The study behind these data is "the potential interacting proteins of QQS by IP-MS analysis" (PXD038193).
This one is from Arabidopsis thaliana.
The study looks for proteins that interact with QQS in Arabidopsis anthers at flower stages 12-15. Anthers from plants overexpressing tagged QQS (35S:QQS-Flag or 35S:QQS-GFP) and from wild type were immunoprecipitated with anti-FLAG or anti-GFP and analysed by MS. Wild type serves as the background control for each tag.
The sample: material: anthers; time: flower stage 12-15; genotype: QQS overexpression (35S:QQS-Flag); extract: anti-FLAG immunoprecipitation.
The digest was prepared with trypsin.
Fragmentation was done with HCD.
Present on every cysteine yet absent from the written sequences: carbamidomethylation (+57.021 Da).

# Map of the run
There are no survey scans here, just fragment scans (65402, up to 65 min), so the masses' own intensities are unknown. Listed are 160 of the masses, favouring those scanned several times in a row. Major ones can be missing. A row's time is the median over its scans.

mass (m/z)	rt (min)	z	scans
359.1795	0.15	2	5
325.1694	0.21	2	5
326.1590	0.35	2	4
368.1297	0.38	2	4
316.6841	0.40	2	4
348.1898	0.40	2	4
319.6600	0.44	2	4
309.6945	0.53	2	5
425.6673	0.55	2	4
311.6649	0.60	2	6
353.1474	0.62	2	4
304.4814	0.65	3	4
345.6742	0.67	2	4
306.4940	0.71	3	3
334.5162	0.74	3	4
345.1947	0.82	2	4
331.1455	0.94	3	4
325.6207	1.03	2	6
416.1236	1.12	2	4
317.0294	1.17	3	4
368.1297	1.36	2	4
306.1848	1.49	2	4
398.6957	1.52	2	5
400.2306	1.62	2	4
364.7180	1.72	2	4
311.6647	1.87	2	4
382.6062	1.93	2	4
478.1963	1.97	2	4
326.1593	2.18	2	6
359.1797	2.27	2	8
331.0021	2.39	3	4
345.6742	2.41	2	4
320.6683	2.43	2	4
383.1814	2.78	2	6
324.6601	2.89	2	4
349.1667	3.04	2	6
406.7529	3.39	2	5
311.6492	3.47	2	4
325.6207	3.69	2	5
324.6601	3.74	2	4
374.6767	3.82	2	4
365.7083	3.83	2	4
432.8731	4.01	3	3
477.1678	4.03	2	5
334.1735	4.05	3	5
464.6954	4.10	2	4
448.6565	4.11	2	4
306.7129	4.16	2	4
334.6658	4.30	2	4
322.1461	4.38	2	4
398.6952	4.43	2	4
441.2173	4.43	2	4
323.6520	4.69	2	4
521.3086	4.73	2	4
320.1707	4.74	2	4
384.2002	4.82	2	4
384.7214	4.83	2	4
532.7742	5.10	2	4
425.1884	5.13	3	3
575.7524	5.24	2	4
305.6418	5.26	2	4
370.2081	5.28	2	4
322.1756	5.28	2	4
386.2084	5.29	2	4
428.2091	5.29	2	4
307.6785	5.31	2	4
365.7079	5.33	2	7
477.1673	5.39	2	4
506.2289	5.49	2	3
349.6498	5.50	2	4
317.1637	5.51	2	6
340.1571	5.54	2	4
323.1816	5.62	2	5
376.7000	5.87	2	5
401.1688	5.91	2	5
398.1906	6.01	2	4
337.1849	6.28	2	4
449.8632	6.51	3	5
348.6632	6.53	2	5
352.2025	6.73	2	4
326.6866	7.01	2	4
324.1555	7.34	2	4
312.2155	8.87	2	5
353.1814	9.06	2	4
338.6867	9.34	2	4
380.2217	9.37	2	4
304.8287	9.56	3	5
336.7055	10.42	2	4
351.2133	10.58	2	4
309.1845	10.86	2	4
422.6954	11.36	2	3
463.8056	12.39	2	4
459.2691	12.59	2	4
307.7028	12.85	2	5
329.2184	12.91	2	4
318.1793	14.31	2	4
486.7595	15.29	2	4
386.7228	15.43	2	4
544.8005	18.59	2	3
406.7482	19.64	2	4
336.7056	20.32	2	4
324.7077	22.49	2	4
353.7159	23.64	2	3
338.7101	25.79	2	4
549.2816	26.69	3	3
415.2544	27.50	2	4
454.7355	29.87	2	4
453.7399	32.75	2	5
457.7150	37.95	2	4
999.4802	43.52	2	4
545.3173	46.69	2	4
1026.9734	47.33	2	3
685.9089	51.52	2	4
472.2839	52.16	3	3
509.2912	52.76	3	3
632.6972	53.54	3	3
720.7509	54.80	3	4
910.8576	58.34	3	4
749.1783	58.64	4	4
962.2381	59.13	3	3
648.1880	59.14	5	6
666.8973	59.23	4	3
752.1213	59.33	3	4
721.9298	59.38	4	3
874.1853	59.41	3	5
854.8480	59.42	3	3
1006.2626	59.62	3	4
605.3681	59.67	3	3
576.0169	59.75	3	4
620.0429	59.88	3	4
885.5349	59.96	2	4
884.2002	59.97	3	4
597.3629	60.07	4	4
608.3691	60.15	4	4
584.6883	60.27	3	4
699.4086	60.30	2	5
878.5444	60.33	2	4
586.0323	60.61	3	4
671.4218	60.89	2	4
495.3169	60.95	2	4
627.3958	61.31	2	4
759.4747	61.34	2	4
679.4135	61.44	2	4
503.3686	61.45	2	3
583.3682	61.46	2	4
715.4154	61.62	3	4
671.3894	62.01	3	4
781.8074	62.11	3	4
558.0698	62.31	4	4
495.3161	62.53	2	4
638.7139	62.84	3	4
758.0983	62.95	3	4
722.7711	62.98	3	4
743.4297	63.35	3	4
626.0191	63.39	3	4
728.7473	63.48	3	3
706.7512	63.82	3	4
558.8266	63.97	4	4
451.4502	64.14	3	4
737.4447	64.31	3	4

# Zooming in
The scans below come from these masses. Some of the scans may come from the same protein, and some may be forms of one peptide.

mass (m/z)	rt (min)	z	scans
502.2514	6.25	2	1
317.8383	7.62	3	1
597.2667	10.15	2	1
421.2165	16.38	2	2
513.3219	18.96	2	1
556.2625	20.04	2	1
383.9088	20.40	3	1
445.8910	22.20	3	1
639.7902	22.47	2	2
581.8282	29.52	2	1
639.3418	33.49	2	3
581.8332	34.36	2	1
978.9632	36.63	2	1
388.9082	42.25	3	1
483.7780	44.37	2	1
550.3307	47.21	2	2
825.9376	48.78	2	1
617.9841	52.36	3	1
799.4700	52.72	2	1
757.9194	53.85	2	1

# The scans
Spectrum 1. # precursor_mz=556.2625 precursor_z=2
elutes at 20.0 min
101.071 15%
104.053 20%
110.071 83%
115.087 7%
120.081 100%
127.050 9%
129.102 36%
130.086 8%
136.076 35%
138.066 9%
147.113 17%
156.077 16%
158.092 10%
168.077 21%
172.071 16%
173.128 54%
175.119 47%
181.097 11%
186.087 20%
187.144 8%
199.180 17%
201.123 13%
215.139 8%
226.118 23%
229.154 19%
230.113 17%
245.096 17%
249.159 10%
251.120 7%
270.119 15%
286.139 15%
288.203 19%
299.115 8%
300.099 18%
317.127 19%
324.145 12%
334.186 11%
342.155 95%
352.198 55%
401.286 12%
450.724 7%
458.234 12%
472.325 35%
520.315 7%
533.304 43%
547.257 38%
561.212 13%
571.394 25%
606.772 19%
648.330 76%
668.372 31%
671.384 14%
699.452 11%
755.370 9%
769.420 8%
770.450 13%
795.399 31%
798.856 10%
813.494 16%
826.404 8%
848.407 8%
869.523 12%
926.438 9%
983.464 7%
Peak labels: 175.119 (y1+ +R), 533.304 (y5+), 648.330 (y6+ +N[Deamidated]), 795.399 (y7+ +F), 926.438 (y8+ +M), 983.464 (y9+ +G), 186.087 (b2+ +QG), 317.127 (b3+ +M), 168.077 (b2-H2O+), 299.115 (b3-H2O+), 300.099 (b3-NH3+), 561.212 (b5-H2O+), 101.071 (a1+), 158.092 (a2+), 547.257 (parent-H2O++), 104.053 (imm. M), 120.081 (imm. F)
Putative IDs:
1) QGMFN[Deamidated]GTTVR	0.99

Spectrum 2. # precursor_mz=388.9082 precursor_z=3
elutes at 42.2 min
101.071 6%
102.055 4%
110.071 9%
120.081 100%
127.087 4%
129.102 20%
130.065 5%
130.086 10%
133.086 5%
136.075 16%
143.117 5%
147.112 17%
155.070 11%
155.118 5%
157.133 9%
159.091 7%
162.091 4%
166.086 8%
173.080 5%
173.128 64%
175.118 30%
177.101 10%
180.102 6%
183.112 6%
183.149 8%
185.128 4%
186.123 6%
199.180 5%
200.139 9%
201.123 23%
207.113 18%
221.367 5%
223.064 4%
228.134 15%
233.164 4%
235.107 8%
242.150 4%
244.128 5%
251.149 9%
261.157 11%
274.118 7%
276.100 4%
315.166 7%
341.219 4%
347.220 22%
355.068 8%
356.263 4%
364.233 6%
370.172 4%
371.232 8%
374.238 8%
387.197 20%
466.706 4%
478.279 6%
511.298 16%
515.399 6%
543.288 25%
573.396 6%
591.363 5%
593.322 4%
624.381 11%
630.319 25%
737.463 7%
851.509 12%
Peak labels: 147.112 (y1+ +K), 261.157 (y2+ +N), 374.238 (y3+ +L), 511.298 (y4+ +H), 624.381 (y5+ +I), 737.463 (y6+ +L), 851.509 (y7+ +N), 201.123 (b2+ +LS), 129.102 (y1-H2O+), 130.086 (y1-NH3+), 244.128 (y2-NH3+), 183.112 (b2-H2O+), 173.128 (a2+), 315.166 (int. SLN), 341.219 (int. LNL), 364.233 (int. LIH), 478.279 (int. NLIH), 110.071 (imm. H)
Putative IDs:
1) LSLNLIHLNK	0.99

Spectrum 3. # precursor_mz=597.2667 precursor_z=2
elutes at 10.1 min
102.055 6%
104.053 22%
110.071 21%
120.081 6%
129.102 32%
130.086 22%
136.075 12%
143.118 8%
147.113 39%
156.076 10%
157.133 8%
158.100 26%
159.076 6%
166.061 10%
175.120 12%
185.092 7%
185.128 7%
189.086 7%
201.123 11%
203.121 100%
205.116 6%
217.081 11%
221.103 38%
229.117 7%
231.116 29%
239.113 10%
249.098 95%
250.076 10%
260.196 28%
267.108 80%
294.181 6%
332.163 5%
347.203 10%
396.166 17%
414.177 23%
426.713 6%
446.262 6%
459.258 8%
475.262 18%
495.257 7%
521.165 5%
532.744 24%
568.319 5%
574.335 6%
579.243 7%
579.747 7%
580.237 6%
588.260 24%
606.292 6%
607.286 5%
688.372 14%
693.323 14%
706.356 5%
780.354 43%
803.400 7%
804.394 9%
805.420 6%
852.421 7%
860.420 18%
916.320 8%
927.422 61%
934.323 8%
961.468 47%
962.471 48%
Peak labels: 147.113 (y1+ +K), 260.196 (y2+ +I), 446.262 (y4+ +GE), 606.292 (y5+ +C), 693.323 (y6+ +S), 780.354 (y7+ +S), 927.422 (y8+ +F), 532.744 (y9++ +H), 267.108 (b2+ +EH), 414.177 (b3+ +F), 129.102 (y1-H2O+), 130.086 (y1-NH3+), 249.098 (b2-H2O+), 396.166 (b3-H2O+), 916.320 (b8-H2O+), 102.055 (a1+), 239.113 (a2+), 588.260 (parent-H2O++), 110.071 (imm. H), 120.081 (imm. F)
Putative IDs:
1) EHFSSCGEIK	0.99
Probably mixed in: TTPSVVAM[Oxidation]NQK, 2+, precursor 596.31. Ions: 607.286 (y5+), 706.356 (y6+), 803.400 (b8+), 805.420 (y7+)

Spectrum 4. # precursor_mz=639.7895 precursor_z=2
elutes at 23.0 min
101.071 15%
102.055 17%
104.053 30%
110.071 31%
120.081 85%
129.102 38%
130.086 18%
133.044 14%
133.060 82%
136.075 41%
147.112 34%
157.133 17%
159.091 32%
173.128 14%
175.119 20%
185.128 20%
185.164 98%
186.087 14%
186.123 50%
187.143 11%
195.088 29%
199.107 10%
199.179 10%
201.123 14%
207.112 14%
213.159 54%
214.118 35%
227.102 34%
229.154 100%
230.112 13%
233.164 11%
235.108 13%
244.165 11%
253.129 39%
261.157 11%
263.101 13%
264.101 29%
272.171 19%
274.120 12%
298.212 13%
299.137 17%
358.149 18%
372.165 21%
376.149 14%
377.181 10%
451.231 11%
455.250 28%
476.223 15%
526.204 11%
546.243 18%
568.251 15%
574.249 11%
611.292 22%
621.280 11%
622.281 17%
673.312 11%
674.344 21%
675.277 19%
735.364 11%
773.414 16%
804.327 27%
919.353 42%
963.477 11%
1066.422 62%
Peak labels: 175.119 (y1+ +R), 272.171 (y2+ +P), 546.243 (y4+ +CN), 804.327 (y6+ +EE), 919.353 (y7+ +D), 1066.422 (y8+ +F), 213.159 (b2+ +VL), 185.164 (a2+), 102.055 (imm. E), 120.081 (imm. F), 133.044 (imm. C(cam))
Putative IDs:
1) VLFDEECNPR	0.99

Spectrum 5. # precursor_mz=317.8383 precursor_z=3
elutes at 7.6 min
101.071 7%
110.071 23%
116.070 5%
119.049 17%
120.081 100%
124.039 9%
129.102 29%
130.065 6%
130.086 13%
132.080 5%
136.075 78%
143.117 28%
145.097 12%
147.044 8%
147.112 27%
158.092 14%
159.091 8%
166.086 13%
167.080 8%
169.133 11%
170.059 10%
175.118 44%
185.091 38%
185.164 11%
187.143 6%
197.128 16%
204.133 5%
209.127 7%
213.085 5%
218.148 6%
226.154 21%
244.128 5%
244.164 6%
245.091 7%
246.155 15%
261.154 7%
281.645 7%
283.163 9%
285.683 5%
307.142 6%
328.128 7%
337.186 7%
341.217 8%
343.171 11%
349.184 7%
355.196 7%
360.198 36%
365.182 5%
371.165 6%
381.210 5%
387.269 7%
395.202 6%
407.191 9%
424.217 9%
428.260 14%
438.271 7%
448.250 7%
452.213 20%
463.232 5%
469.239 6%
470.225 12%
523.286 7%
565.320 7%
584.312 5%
Peak labels: 175.118 (y1+ +R), 428.260 (y4+ +GPV), 565.320 (y5+ +H), 283.163 (y5++), 158.092 (y1-NH3+), 381.210 (y7-H2O++), 145.097 (a2+), 244.164 (a3+), 110.071 (imm. H)
Putative IDs:
1) TAVDHGPVR	0.90

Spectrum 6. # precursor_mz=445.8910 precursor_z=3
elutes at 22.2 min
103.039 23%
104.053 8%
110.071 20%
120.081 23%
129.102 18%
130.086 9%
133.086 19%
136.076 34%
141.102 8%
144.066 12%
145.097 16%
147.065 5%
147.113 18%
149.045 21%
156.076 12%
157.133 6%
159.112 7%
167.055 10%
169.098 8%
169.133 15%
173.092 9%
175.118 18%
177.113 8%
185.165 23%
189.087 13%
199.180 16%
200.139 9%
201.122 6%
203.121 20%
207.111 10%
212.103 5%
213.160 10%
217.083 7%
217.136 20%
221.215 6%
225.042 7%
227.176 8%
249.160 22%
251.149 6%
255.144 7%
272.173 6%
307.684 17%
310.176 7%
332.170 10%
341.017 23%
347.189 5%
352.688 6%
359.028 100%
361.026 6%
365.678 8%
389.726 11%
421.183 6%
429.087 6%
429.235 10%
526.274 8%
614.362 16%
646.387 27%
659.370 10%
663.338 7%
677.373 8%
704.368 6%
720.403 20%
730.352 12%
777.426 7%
Peak labels: 147.113 (y1+ +K), 310.176 (y2+ +Y), 730.352 (y6+), 365.678 (y6++), 217.083 (b2+ +DT), 129.102 (y1-H2O+), 130.086 (y1-NH3+), 189.087 (a2+), 110.071 (imm. H), 136.076 (imm. Y)
Putative IDs:
1) DTLIYPAHDYK	0.90

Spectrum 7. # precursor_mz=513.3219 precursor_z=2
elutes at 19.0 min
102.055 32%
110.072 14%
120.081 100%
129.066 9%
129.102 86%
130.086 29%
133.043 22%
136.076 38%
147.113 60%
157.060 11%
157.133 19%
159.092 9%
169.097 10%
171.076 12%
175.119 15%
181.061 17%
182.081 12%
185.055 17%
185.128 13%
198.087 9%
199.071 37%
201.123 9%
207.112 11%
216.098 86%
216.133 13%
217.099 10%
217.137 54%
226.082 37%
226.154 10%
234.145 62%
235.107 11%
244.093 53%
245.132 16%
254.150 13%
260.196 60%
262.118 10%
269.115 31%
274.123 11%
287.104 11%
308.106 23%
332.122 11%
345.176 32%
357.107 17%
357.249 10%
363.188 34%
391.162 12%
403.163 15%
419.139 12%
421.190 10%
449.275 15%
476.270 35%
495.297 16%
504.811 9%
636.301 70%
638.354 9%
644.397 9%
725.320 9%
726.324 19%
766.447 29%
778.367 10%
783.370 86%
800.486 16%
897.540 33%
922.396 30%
Peak labels: 147.113 (y1+ +K), 260.196 (y2+ +L), 644.397 (y6+), 800.486 (y8+ +GV), 897.540 (y9+ +P), 449.275 (y9++), 226.154 (b2+ +KP), 766.447 (b8+), 129.102 (y1-H2O+), 130.086 (y1-NH3+), 504.811 (parent-NH3++)
Putative IDs:
1) KPGVLVGDLK	0.99

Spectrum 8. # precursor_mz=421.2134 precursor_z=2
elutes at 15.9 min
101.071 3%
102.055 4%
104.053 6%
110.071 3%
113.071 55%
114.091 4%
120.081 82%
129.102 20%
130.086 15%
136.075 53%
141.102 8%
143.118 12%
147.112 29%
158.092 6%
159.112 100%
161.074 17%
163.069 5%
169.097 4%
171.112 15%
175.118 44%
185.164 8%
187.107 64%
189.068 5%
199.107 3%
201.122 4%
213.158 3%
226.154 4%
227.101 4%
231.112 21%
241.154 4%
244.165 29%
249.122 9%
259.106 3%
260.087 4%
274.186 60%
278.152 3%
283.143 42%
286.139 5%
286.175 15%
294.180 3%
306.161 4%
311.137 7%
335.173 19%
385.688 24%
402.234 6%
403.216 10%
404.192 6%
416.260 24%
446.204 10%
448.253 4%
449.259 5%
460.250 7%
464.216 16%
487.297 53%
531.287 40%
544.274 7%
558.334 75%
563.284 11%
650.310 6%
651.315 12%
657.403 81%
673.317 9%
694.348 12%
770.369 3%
Peak labels: 175.118 (y1+ +R), 274.186 (y2+ +V), 460.250 (y4+ +AD), 531.287 (y5+ +A), 694.348 (y6+ +Y), 311.137 (b2+ +FY), 158.092 (y1-NH3+), 283.143 (a2+), 286.139 (int. ADV), 120.081 (imm. F), 136.075 (imm. Y)
Putative IDs:
1) FYAADVR	0.98

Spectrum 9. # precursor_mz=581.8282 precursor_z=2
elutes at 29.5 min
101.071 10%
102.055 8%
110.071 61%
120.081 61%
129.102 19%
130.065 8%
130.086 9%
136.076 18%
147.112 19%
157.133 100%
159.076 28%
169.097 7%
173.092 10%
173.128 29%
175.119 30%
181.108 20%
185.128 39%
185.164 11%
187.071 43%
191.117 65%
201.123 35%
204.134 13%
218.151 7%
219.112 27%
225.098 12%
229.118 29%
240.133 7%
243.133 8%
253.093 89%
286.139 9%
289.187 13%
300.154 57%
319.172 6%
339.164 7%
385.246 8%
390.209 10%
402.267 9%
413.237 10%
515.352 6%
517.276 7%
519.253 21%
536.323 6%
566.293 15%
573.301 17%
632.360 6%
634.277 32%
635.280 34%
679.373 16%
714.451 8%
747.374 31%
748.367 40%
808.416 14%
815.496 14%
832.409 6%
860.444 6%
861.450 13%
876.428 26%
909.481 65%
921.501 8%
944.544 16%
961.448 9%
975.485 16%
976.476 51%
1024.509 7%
Peak labels: 147.112 (y1+ +K), 218.151 (y2+ +A), 289.187 (y3+ +A), 402.267 (y4+ +I), 515.352 (y5+ +I), 714.451 (y7+ +AQ), 815.496 (y8+ +T), 944.544 (y9+ +E), 219.112 (b2+ +AF), 129.102 (y1-H2O+), 130.086 (y1-NH3+), 201.123 (y2-NH3+), 385.246 (y4-NH3+), 191.117 (a2+), 101.071 (imm. Q), 102.055 (imm. E), 120.081 (imm. F)
Putative IDs:
1) AFETAQIIAAK	0.99
Probably mixed in: QNLELYVER, 2+, precursor 582.31. Ions: 175.119 (y1+), 566.293 (y4+), 679.373 (y5+), 808.416 (y6+), 860.444 (b7+), 921.501 (y7+)

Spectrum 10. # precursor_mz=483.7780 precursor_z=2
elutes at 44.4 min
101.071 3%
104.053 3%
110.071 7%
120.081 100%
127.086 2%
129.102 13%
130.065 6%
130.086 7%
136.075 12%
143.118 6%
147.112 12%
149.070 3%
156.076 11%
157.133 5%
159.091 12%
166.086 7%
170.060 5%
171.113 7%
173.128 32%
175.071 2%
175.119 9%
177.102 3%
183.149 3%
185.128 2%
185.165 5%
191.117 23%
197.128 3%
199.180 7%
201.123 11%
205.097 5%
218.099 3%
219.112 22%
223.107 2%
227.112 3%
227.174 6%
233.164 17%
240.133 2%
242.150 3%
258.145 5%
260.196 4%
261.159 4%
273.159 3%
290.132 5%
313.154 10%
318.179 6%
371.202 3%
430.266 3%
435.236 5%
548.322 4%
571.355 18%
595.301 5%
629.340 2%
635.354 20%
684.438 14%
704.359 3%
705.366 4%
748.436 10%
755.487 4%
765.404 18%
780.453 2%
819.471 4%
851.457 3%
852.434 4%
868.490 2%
Peak labels: 175.119 (y1+ +R), 435.236 (y3+ +LM[Oxidation]), 548.322 (y4+ +L), 635.354 (y5+ +S), 318.179 (y5++), 748.436 (y6+ +I), 819.471 (y7+ +A), 219.112 (b2+ +FA), 571.355 (y5-CH4SO+), 684.438 (y6-CH4SO+), 191.117 (a2+), 104.053 (imm. M), 120.081 (imm. F)
Putative IDs:
1) FAISLLM[Oxidation]R	0.99

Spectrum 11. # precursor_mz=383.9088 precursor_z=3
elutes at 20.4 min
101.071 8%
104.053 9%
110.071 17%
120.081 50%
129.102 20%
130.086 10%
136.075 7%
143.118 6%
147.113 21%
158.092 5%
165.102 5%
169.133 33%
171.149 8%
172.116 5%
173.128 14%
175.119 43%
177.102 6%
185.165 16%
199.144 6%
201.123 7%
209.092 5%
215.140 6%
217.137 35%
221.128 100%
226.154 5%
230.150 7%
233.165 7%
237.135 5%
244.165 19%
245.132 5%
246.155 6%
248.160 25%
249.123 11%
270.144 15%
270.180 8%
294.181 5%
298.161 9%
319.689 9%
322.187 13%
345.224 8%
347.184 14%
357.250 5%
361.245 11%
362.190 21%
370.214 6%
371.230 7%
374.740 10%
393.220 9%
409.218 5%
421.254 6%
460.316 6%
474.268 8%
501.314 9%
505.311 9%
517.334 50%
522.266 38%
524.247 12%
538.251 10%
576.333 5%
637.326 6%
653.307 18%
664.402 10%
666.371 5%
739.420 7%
Peak labels: 175.119 (y1+ +R), 501.314 (y5+), 319.689 (y6++ +H), 739.420 (y7+ +T), 370.214 (y7++), 158.092 (y1-NH3+), 185.165 (a2+), 110.071 (imm. H)
Putative IDs:
1) VIVVTHGGVLR	0.60

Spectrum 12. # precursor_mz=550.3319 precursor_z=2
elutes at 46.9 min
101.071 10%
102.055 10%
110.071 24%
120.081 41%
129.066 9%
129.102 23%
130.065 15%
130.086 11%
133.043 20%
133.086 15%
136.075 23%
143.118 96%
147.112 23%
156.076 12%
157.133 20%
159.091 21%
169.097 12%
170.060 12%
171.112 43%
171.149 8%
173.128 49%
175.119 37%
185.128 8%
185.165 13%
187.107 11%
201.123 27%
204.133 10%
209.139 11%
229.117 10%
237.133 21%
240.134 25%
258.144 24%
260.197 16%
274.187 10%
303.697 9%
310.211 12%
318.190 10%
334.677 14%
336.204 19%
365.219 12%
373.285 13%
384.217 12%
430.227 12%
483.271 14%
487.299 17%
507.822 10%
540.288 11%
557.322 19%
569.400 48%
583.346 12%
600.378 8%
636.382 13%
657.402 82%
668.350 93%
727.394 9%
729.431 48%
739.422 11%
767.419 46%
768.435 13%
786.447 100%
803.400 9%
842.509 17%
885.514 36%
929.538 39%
Peak labels: 147.112 (y1+ +K), 260.197 (y2+ +L), 373.285 (y3+ +L), 569.400 (y5+ +PV), 729.431 (y6+ +C), 365.219 (y6++), 842.509 (y7+ +L), 929.538 (y8+ +S), 171.112 (b2+ +GL), 258.144 (b3+ +S), 129.102 (y1-H2O+), 130.086 (y1-NH3+), 240.134 (b3-H2O+), 143.118 (a2+), 310.211 (int. PVL), 133.043 (imm. C(cam))
Putative IDs:
1) GLSLCPVLLK	0.99
Probably mixed in: HVVFGQVVEGLNVVR, 3+, precursor 551.31. Ions: 175.119 (y1+), 237.133 (b2+), 274.187 (y2+), 336.204 (b3+), 483.271 (b4+), 487.299 (y4+), 540.288 (b5+), 600.378 (y5+), 657.402 (y6+), 668.350 (b6+), 767.419 (b7+), 786.447 (y7+), 885.514 (y8+)

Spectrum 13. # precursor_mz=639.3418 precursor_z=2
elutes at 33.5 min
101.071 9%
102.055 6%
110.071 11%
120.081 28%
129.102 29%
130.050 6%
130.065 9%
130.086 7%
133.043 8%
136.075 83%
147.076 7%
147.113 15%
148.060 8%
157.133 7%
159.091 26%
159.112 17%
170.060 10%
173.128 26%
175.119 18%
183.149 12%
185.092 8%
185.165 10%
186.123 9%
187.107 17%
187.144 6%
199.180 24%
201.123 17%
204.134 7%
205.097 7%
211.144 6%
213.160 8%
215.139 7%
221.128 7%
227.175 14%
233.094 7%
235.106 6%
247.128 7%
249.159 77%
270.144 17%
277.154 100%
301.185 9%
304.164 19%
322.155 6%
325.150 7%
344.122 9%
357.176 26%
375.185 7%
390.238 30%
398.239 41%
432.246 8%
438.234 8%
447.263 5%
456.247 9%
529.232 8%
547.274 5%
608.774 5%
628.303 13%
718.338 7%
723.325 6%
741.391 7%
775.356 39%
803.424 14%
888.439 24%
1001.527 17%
Peak labels: 148.060 (y1+ +E), 247.128 (y2+ +V), 432.246 (y4+ +GK), 547.274 (y5+ +D), 718.338 (y7+ +GN), 775.356 (y8+ +G), 888.439 (y9+ +L), 1001.527 (y10+ +L), 277.154 (b2+ +YL), 390.238 (b3+ +L), 130.050 (y1-H2O+), 322.155 (y6-H2O++), 249.159 (a2+), 186.123 (int. GK), 199.180 (int. LL-CO), 227.175 (int. LL), 344.122 (int. GGND), 102.055 (imm. E), 136.075 (imm. Y)
Putative IDs:
1) YLLLGGNDGKVE	0.99

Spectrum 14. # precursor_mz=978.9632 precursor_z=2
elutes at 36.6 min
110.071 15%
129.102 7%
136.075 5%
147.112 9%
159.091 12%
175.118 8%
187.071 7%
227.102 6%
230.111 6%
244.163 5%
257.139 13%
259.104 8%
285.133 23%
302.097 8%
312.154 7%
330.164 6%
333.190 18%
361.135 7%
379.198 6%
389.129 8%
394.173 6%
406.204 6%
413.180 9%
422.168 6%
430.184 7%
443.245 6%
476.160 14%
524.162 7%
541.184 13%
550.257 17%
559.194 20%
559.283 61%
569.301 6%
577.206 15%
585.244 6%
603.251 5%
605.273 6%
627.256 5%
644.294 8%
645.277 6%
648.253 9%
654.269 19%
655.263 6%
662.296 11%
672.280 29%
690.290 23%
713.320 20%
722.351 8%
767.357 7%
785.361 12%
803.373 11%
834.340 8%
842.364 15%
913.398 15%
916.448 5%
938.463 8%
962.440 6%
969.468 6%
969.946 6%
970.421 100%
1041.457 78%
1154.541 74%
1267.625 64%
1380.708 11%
Peak labels: 175.118 (y1+ +R), 406.204 (y4+ +GSS), 550.257 (y6+ +GS), 713.320 (y7+ +Y), 842.364 (y8+ +E), 913.398 (y9+ +A), 970.421 (y10+ +G), 1041.457 (y11+ +A), 1154.541 (y12+ +L), 1267.625 (y13+ +I), 1380.708 (y14+ +I), 361.135 (b4+), 476.160 (b5+ +D), 577.206 (b6+ +T), 690.290 (b7+ +I), 803.373 (b8+ +I), 559.194 (b6-H2O+), 672.280 (b7-H2O+), 785.361 (b8-H2O+), 662.296 (a7+), 969.946 (parent-H2O++), 187.071 (int. GE), 302.097 (int. GED), 312.154 (int. DTI-H2O), 330.164 (int. DTI), 389.129 (int. SGED), 443.245 (int. DTII), 136.075 (imm. Y)
Putative IDs:
1) SSGEDTIILAGAEYGSGSSR	0.99

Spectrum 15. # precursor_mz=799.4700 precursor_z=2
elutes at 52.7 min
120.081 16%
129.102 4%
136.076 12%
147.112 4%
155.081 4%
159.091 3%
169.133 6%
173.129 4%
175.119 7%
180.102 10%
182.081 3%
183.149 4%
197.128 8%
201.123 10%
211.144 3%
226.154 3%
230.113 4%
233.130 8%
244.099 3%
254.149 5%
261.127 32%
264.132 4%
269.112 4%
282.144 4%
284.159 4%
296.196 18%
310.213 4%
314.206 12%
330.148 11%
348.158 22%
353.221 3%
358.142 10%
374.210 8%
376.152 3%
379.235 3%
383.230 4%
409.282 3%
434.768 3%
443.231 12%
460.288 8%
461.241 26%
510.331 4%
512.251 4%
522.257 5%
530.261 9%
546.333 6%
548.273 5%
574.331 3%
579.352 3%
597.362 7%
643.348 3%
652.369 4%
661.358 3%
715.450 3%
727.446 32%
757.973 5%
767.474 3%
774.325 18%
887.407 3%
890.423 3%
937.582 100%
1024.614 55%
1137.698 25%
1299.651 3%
Peak labels: 175.119 (y1+ +R), 460.288 (y4+ +ALT), 727.446 (y7+ +PAV), 937.582 (y9+ +PI), 1024.614 (y10+ +S), 1137.698 (y11+ +L), 201.123 (b2+ +LS), 314.206 (b3+ +L), 461.241 (b4+ +M[Oxidation]), 574.331 (b5+ +L), 661.358 (b6+ +S), 296.196 (b3-H2O+), 443.231 (b4-H2O+), 510.331 (b5-CH4SO+), 597.362 (b6-CH4SO+), 643.348 (b6-H2O+), 173.129 (a2+), 546.333 (a5+), 767.474 (parent-CH4SO++), 183.149 (int. PI-CO), 211.144 (int. PI), 233.130 (int. LM[Oxidation]-CO), 261.127 (int. LM[Oxidation]), 330.148 (int. SLM[Oxidation]-H2O), 348.158 (int. SLM[Oxidation]), 374.210 (int. LM[Oxidation]L), 379.235 (int. PIPA)
Putative IDs:
1) LSLM[Oxidation]LSPIPAVALTR	0.99

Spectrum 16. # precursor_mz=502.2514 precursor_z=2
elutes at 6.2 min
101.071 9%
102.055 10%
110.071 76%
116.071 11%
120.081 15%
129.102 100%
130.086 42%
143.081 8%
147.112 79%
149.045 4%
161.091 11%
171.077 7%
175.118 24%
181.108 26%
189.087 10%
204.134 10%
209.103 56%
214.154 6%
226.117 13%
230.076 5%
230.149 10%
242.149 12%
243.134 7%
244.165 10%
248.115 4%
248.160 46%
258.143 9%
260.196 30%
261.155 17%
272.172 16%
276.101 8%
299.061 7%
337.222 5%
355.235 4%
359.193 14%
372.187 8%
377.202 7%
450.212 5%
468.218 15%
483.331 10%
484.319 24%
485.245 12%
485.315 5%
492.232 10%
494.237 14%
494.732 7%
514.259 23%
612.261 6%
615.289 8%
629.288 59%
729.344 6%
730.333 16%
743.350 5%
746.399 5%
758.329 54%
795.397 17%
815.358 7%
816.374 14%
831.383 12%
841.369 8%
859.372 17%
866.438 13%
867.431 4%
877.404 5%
Peak labels: 147.112 (y1+ +K), 261.155 (y2+ +N), 795.397 (y7+), 866.438 (y8+ +A), 209.103 (b2+ +HA), 468.218 (b5+ +STA), 615.289 (b6+ +F), 743.350 (b7+ +Q), 129.102 (y1-H2O+), 130.086 (y1-NH3+), 372.187 (y3-NH3+), 450.212 (b5-H2O+), 181.108 (a2+), 101.071 (imm. Q), 110.071 (imm. H), 120.081 (imm. F)
Putative IDs:
1) HASTAFQNK	0.99
Probably mixed in: REIDDETK, 2+, precursor 503.25. Ions: 248.160 (y2+), 377.202 (y3+), 492.232 (y4+), 514.259 (b4+), 629.288 (b5+), 758.329 (b6+), 859.372 (b7+)

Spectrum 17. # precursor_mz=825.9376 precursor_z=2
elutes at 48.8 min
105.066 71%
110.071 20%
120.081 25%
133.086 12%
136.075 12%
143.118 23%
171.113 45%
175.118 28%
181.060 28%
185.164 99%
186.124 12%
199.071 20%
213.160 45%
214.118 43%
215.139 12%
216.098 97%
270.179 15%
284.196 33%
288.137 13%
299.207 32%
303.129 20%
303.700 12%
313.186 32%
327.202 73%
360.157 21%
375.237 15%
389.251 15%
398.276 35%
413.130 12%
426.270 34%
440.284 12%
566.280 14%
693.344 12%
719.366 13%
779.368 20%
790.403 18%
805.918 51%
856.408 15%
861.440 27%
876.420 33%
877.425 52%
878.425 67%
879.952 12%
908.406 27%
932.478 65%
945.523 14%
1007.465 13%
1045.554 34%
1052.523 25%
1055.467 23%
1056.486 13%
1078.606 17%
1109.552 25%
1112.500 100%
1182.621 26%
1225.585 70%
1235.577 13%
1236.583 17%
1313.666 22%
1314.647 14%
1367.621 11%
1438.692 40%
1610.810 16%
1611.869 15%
Peak labels: 175.118 (y1+ +R), 389.251 (y3+ +LT), 779.368 (y6+ +CTE), 908.406 (y7+ +E), 1112.500 (y9+ +GF), 1225.585 (y10+ +L), 1438.692 (y13+ +GGV), 213.160 (b2+ +VI), 270.179 (b3+ +G), 327.202 (b4+ +G), 426.270 (b5+ +V), 185.164 (a2+), 299.207 (a4+), 398.276 (a5+), 214.118 (int. GGV), 120.081 (imm. F)
Putative IDs:
1) VIGGVLGFECTELTR	0.90

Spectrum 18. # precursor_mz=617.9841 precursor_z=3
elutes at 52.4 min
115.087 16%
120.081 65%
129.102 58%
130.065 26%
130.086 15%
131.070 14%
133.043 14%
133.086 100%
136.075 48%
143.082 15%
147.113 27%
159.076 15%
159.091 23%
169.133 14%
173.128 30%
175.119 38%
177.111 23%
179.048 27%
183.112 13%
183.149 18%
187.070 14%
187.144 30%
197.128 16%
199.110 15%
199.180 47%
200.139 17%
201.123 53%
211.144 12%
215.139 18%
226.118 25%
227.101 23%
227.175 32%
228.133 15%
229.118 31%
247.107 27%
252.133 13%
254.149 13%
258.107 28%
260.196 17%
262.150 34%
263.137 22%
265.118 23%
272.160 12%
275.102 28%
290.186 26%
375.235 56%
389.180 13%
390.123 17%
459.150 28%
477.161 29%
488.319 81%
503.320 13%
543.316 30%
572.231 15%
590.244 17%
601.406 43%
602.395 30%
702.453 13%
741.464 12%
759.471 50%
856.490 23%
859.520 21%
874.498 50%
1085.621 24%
Peak labels: 175.119 (y1+ +R), 262.150 (y2+ +S), 375.235 (y3+ +L), 488.319 (y4+ +L), 601.406 (y5+ +L), 702.453 (y6+ +T), 759.471 (y7+ +G), 874.498 (y8+ +D), 741.464 (y7-H2O+), 856.490 (y8-H2O+), 275.102 (b2-H2O+), 477.161 (b4-H2O+), 590.244 (b5-H2O+), 265.118 (a2+), 254.149 (int. SIA-H2O), 258.107 (int. AAD), 272.160 (int. SIA), 136.075 (imm. Y)
Putative IDs:
1) EYDSIAADLDGTLLLSR	0.99

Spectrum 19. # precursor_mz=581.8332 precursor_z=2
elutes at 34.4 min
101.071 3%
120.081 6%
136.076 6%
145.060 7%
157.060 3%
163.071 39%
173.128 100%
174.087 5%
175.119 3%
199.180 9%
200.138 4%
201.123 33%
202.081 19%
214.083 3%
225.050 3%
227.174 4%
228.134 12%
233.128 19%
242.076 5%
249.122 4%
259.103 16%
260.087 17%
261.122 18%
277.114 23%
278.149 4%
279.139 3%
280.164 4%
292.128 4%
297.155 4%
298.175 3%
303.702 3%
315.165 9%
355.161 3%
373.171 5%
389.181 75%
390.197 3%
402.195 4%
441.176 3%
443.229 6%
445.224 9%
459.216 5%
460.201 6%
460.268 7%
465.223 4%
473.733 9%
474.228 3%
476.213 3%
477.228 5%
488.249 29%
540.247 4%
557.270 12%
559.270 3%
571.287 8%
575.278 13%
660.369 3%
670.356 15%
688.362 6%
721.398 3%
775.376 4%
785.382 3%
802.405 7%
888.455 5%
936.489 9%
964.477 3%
Peak labels: none made
Putative IDs: no confident match

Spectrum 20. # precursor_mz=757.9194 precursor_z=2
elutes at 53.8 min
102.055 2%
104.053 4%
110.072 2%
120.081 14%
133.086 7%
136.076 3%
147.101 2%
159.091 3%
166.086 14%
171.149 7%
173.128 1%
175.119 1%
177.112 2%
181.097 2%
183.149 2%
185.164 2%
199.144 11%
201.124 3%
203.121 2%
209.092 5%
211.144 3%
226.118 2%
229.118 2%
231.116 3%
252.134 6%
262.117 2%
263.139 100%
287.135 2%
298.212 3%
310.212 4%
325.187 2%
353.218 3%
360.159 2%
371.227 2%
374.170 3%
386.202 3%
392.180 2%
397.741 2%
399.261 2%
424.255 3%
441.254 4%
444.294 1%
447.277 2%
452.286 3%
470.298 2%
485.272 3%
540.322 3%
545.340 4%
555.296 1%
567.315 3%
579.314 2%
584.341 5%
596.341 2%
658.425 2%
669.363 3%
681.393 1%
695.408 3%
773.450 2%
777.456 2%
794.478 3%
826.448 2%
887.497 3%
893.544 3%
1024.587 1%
Peak labels: 166.086 (y1+ +F), 263.139 (y2+ +P), 392.180 (y3+ +E), 199.144 (b2+ +VV), 298.212 (b3+ +V), 399.261 (b4+ +T), 470.298 (b5+ +A), 584.341 (b6+ +N), 681.393 (b7+ +P), 794.478 (b8+ +I), 893.544 (b9+ +V), 1024.587 (b10+ +M), 374.170 (y3-H2O+), 452.286 (b5-H2O+), 567.315 (b6-NH3+), 777.456 (b8-NH3+), 171.149 (a2+), 173.128 (int. VT-CO), 183.149 (int. PI-CO), 201.124 (int. VT), 203.121 (int. VM-CO), 211.144 (int. PI), 229.118 (int. VE), 231.116 (int. VM), 287.135 (int. TAN), 310.212 (int. PIV), 325.187 (int. NPI), 360.159 (int. MVE), 371.227 (int. VVTA), 386.202 (int. VTAN), 424.255 (int. NPIV), 441.254 (int. PIVM), 540.322 (int. PIVMV), 669.363 (int. PIVMVE), 102.055 (imm. E), 104.053 (imm. M), 120.081 (imm. F)
Putative IDs:
1) VVVTANPIVMVEPF	0.99

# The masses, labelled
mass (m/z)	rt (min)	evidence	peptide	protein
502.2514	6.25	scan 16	HASTAFQNK	EXO84B
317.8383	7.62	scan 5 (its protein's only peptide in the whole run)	TAVDHGPVR	IMP1B (rests on one peptide)
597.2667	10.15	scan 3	EHFSSCGEIK	NUCL1
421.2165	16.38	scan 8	FYAADVR	GPAT4 (or a close relative)
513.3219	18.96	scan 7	KPGVLVGDLK	GPAT4 (or a close relative)
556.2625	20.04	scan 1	QGMFN[Deamidated]GTTVR	GPAT4 (or a close relative)
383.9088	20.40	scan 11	VIVVTHGGVLR (uncertain)	-
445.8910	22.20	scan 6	DTLIYPAHDYK	GLY3
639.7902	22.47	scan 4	VLFDEECNPR	BSK4 (or a close relative)
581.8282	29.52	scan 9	AFETAQIIAAK	At3g50520
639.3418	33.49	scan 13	YLLLGGNDGKVE	GPAT4 (or a close relative)
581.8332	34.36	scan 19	not assigned	-
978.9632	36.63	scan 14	SSGEDTIILAGAEYGSGSSR	ACO3
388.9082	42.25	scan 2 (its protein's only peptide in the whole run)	LSLNLIHLNK	ETG1 (rests on one peptide)
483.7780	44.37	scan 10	FAISLLM[Oxidation]R	EXO84B
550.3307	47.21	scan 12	GLSLCPVLLK	EXO84B
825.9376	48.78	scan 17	VIGGVLGFECTELTR	GPAT4
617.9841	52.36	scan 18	EYDSIAADLDGTLLLSR	GPAT4 (or a close relative)
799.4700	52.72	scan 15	LSLM[Oxidation]LSPIPAVALTR	GPAT4 (or a close relative)
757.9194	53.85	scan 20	VVVTANPIVMVEPF	GPAT4

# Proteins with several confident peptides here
- Scans 1, 7, 8, 13, 15, 17, 18 and 20: 8 peptides of Glycerol-3-phosphate 2-O-acyltransferase 4 (GPAT4, Q9LMM0). These scans cover residues 20-36, 105-111, 126-139, 169-178, 338-352, 407-416, 465-479 and 483-494 of its 503 residues. 6 of the peptides could also come from a close relative.
- Scans 10, 12 and 16: 3 peptides of Exocyst complex component EXO84B (EXO84B, Q9LTB0). These scans cover residues 349-358, 399-407 and 615-622 of its 752 residues.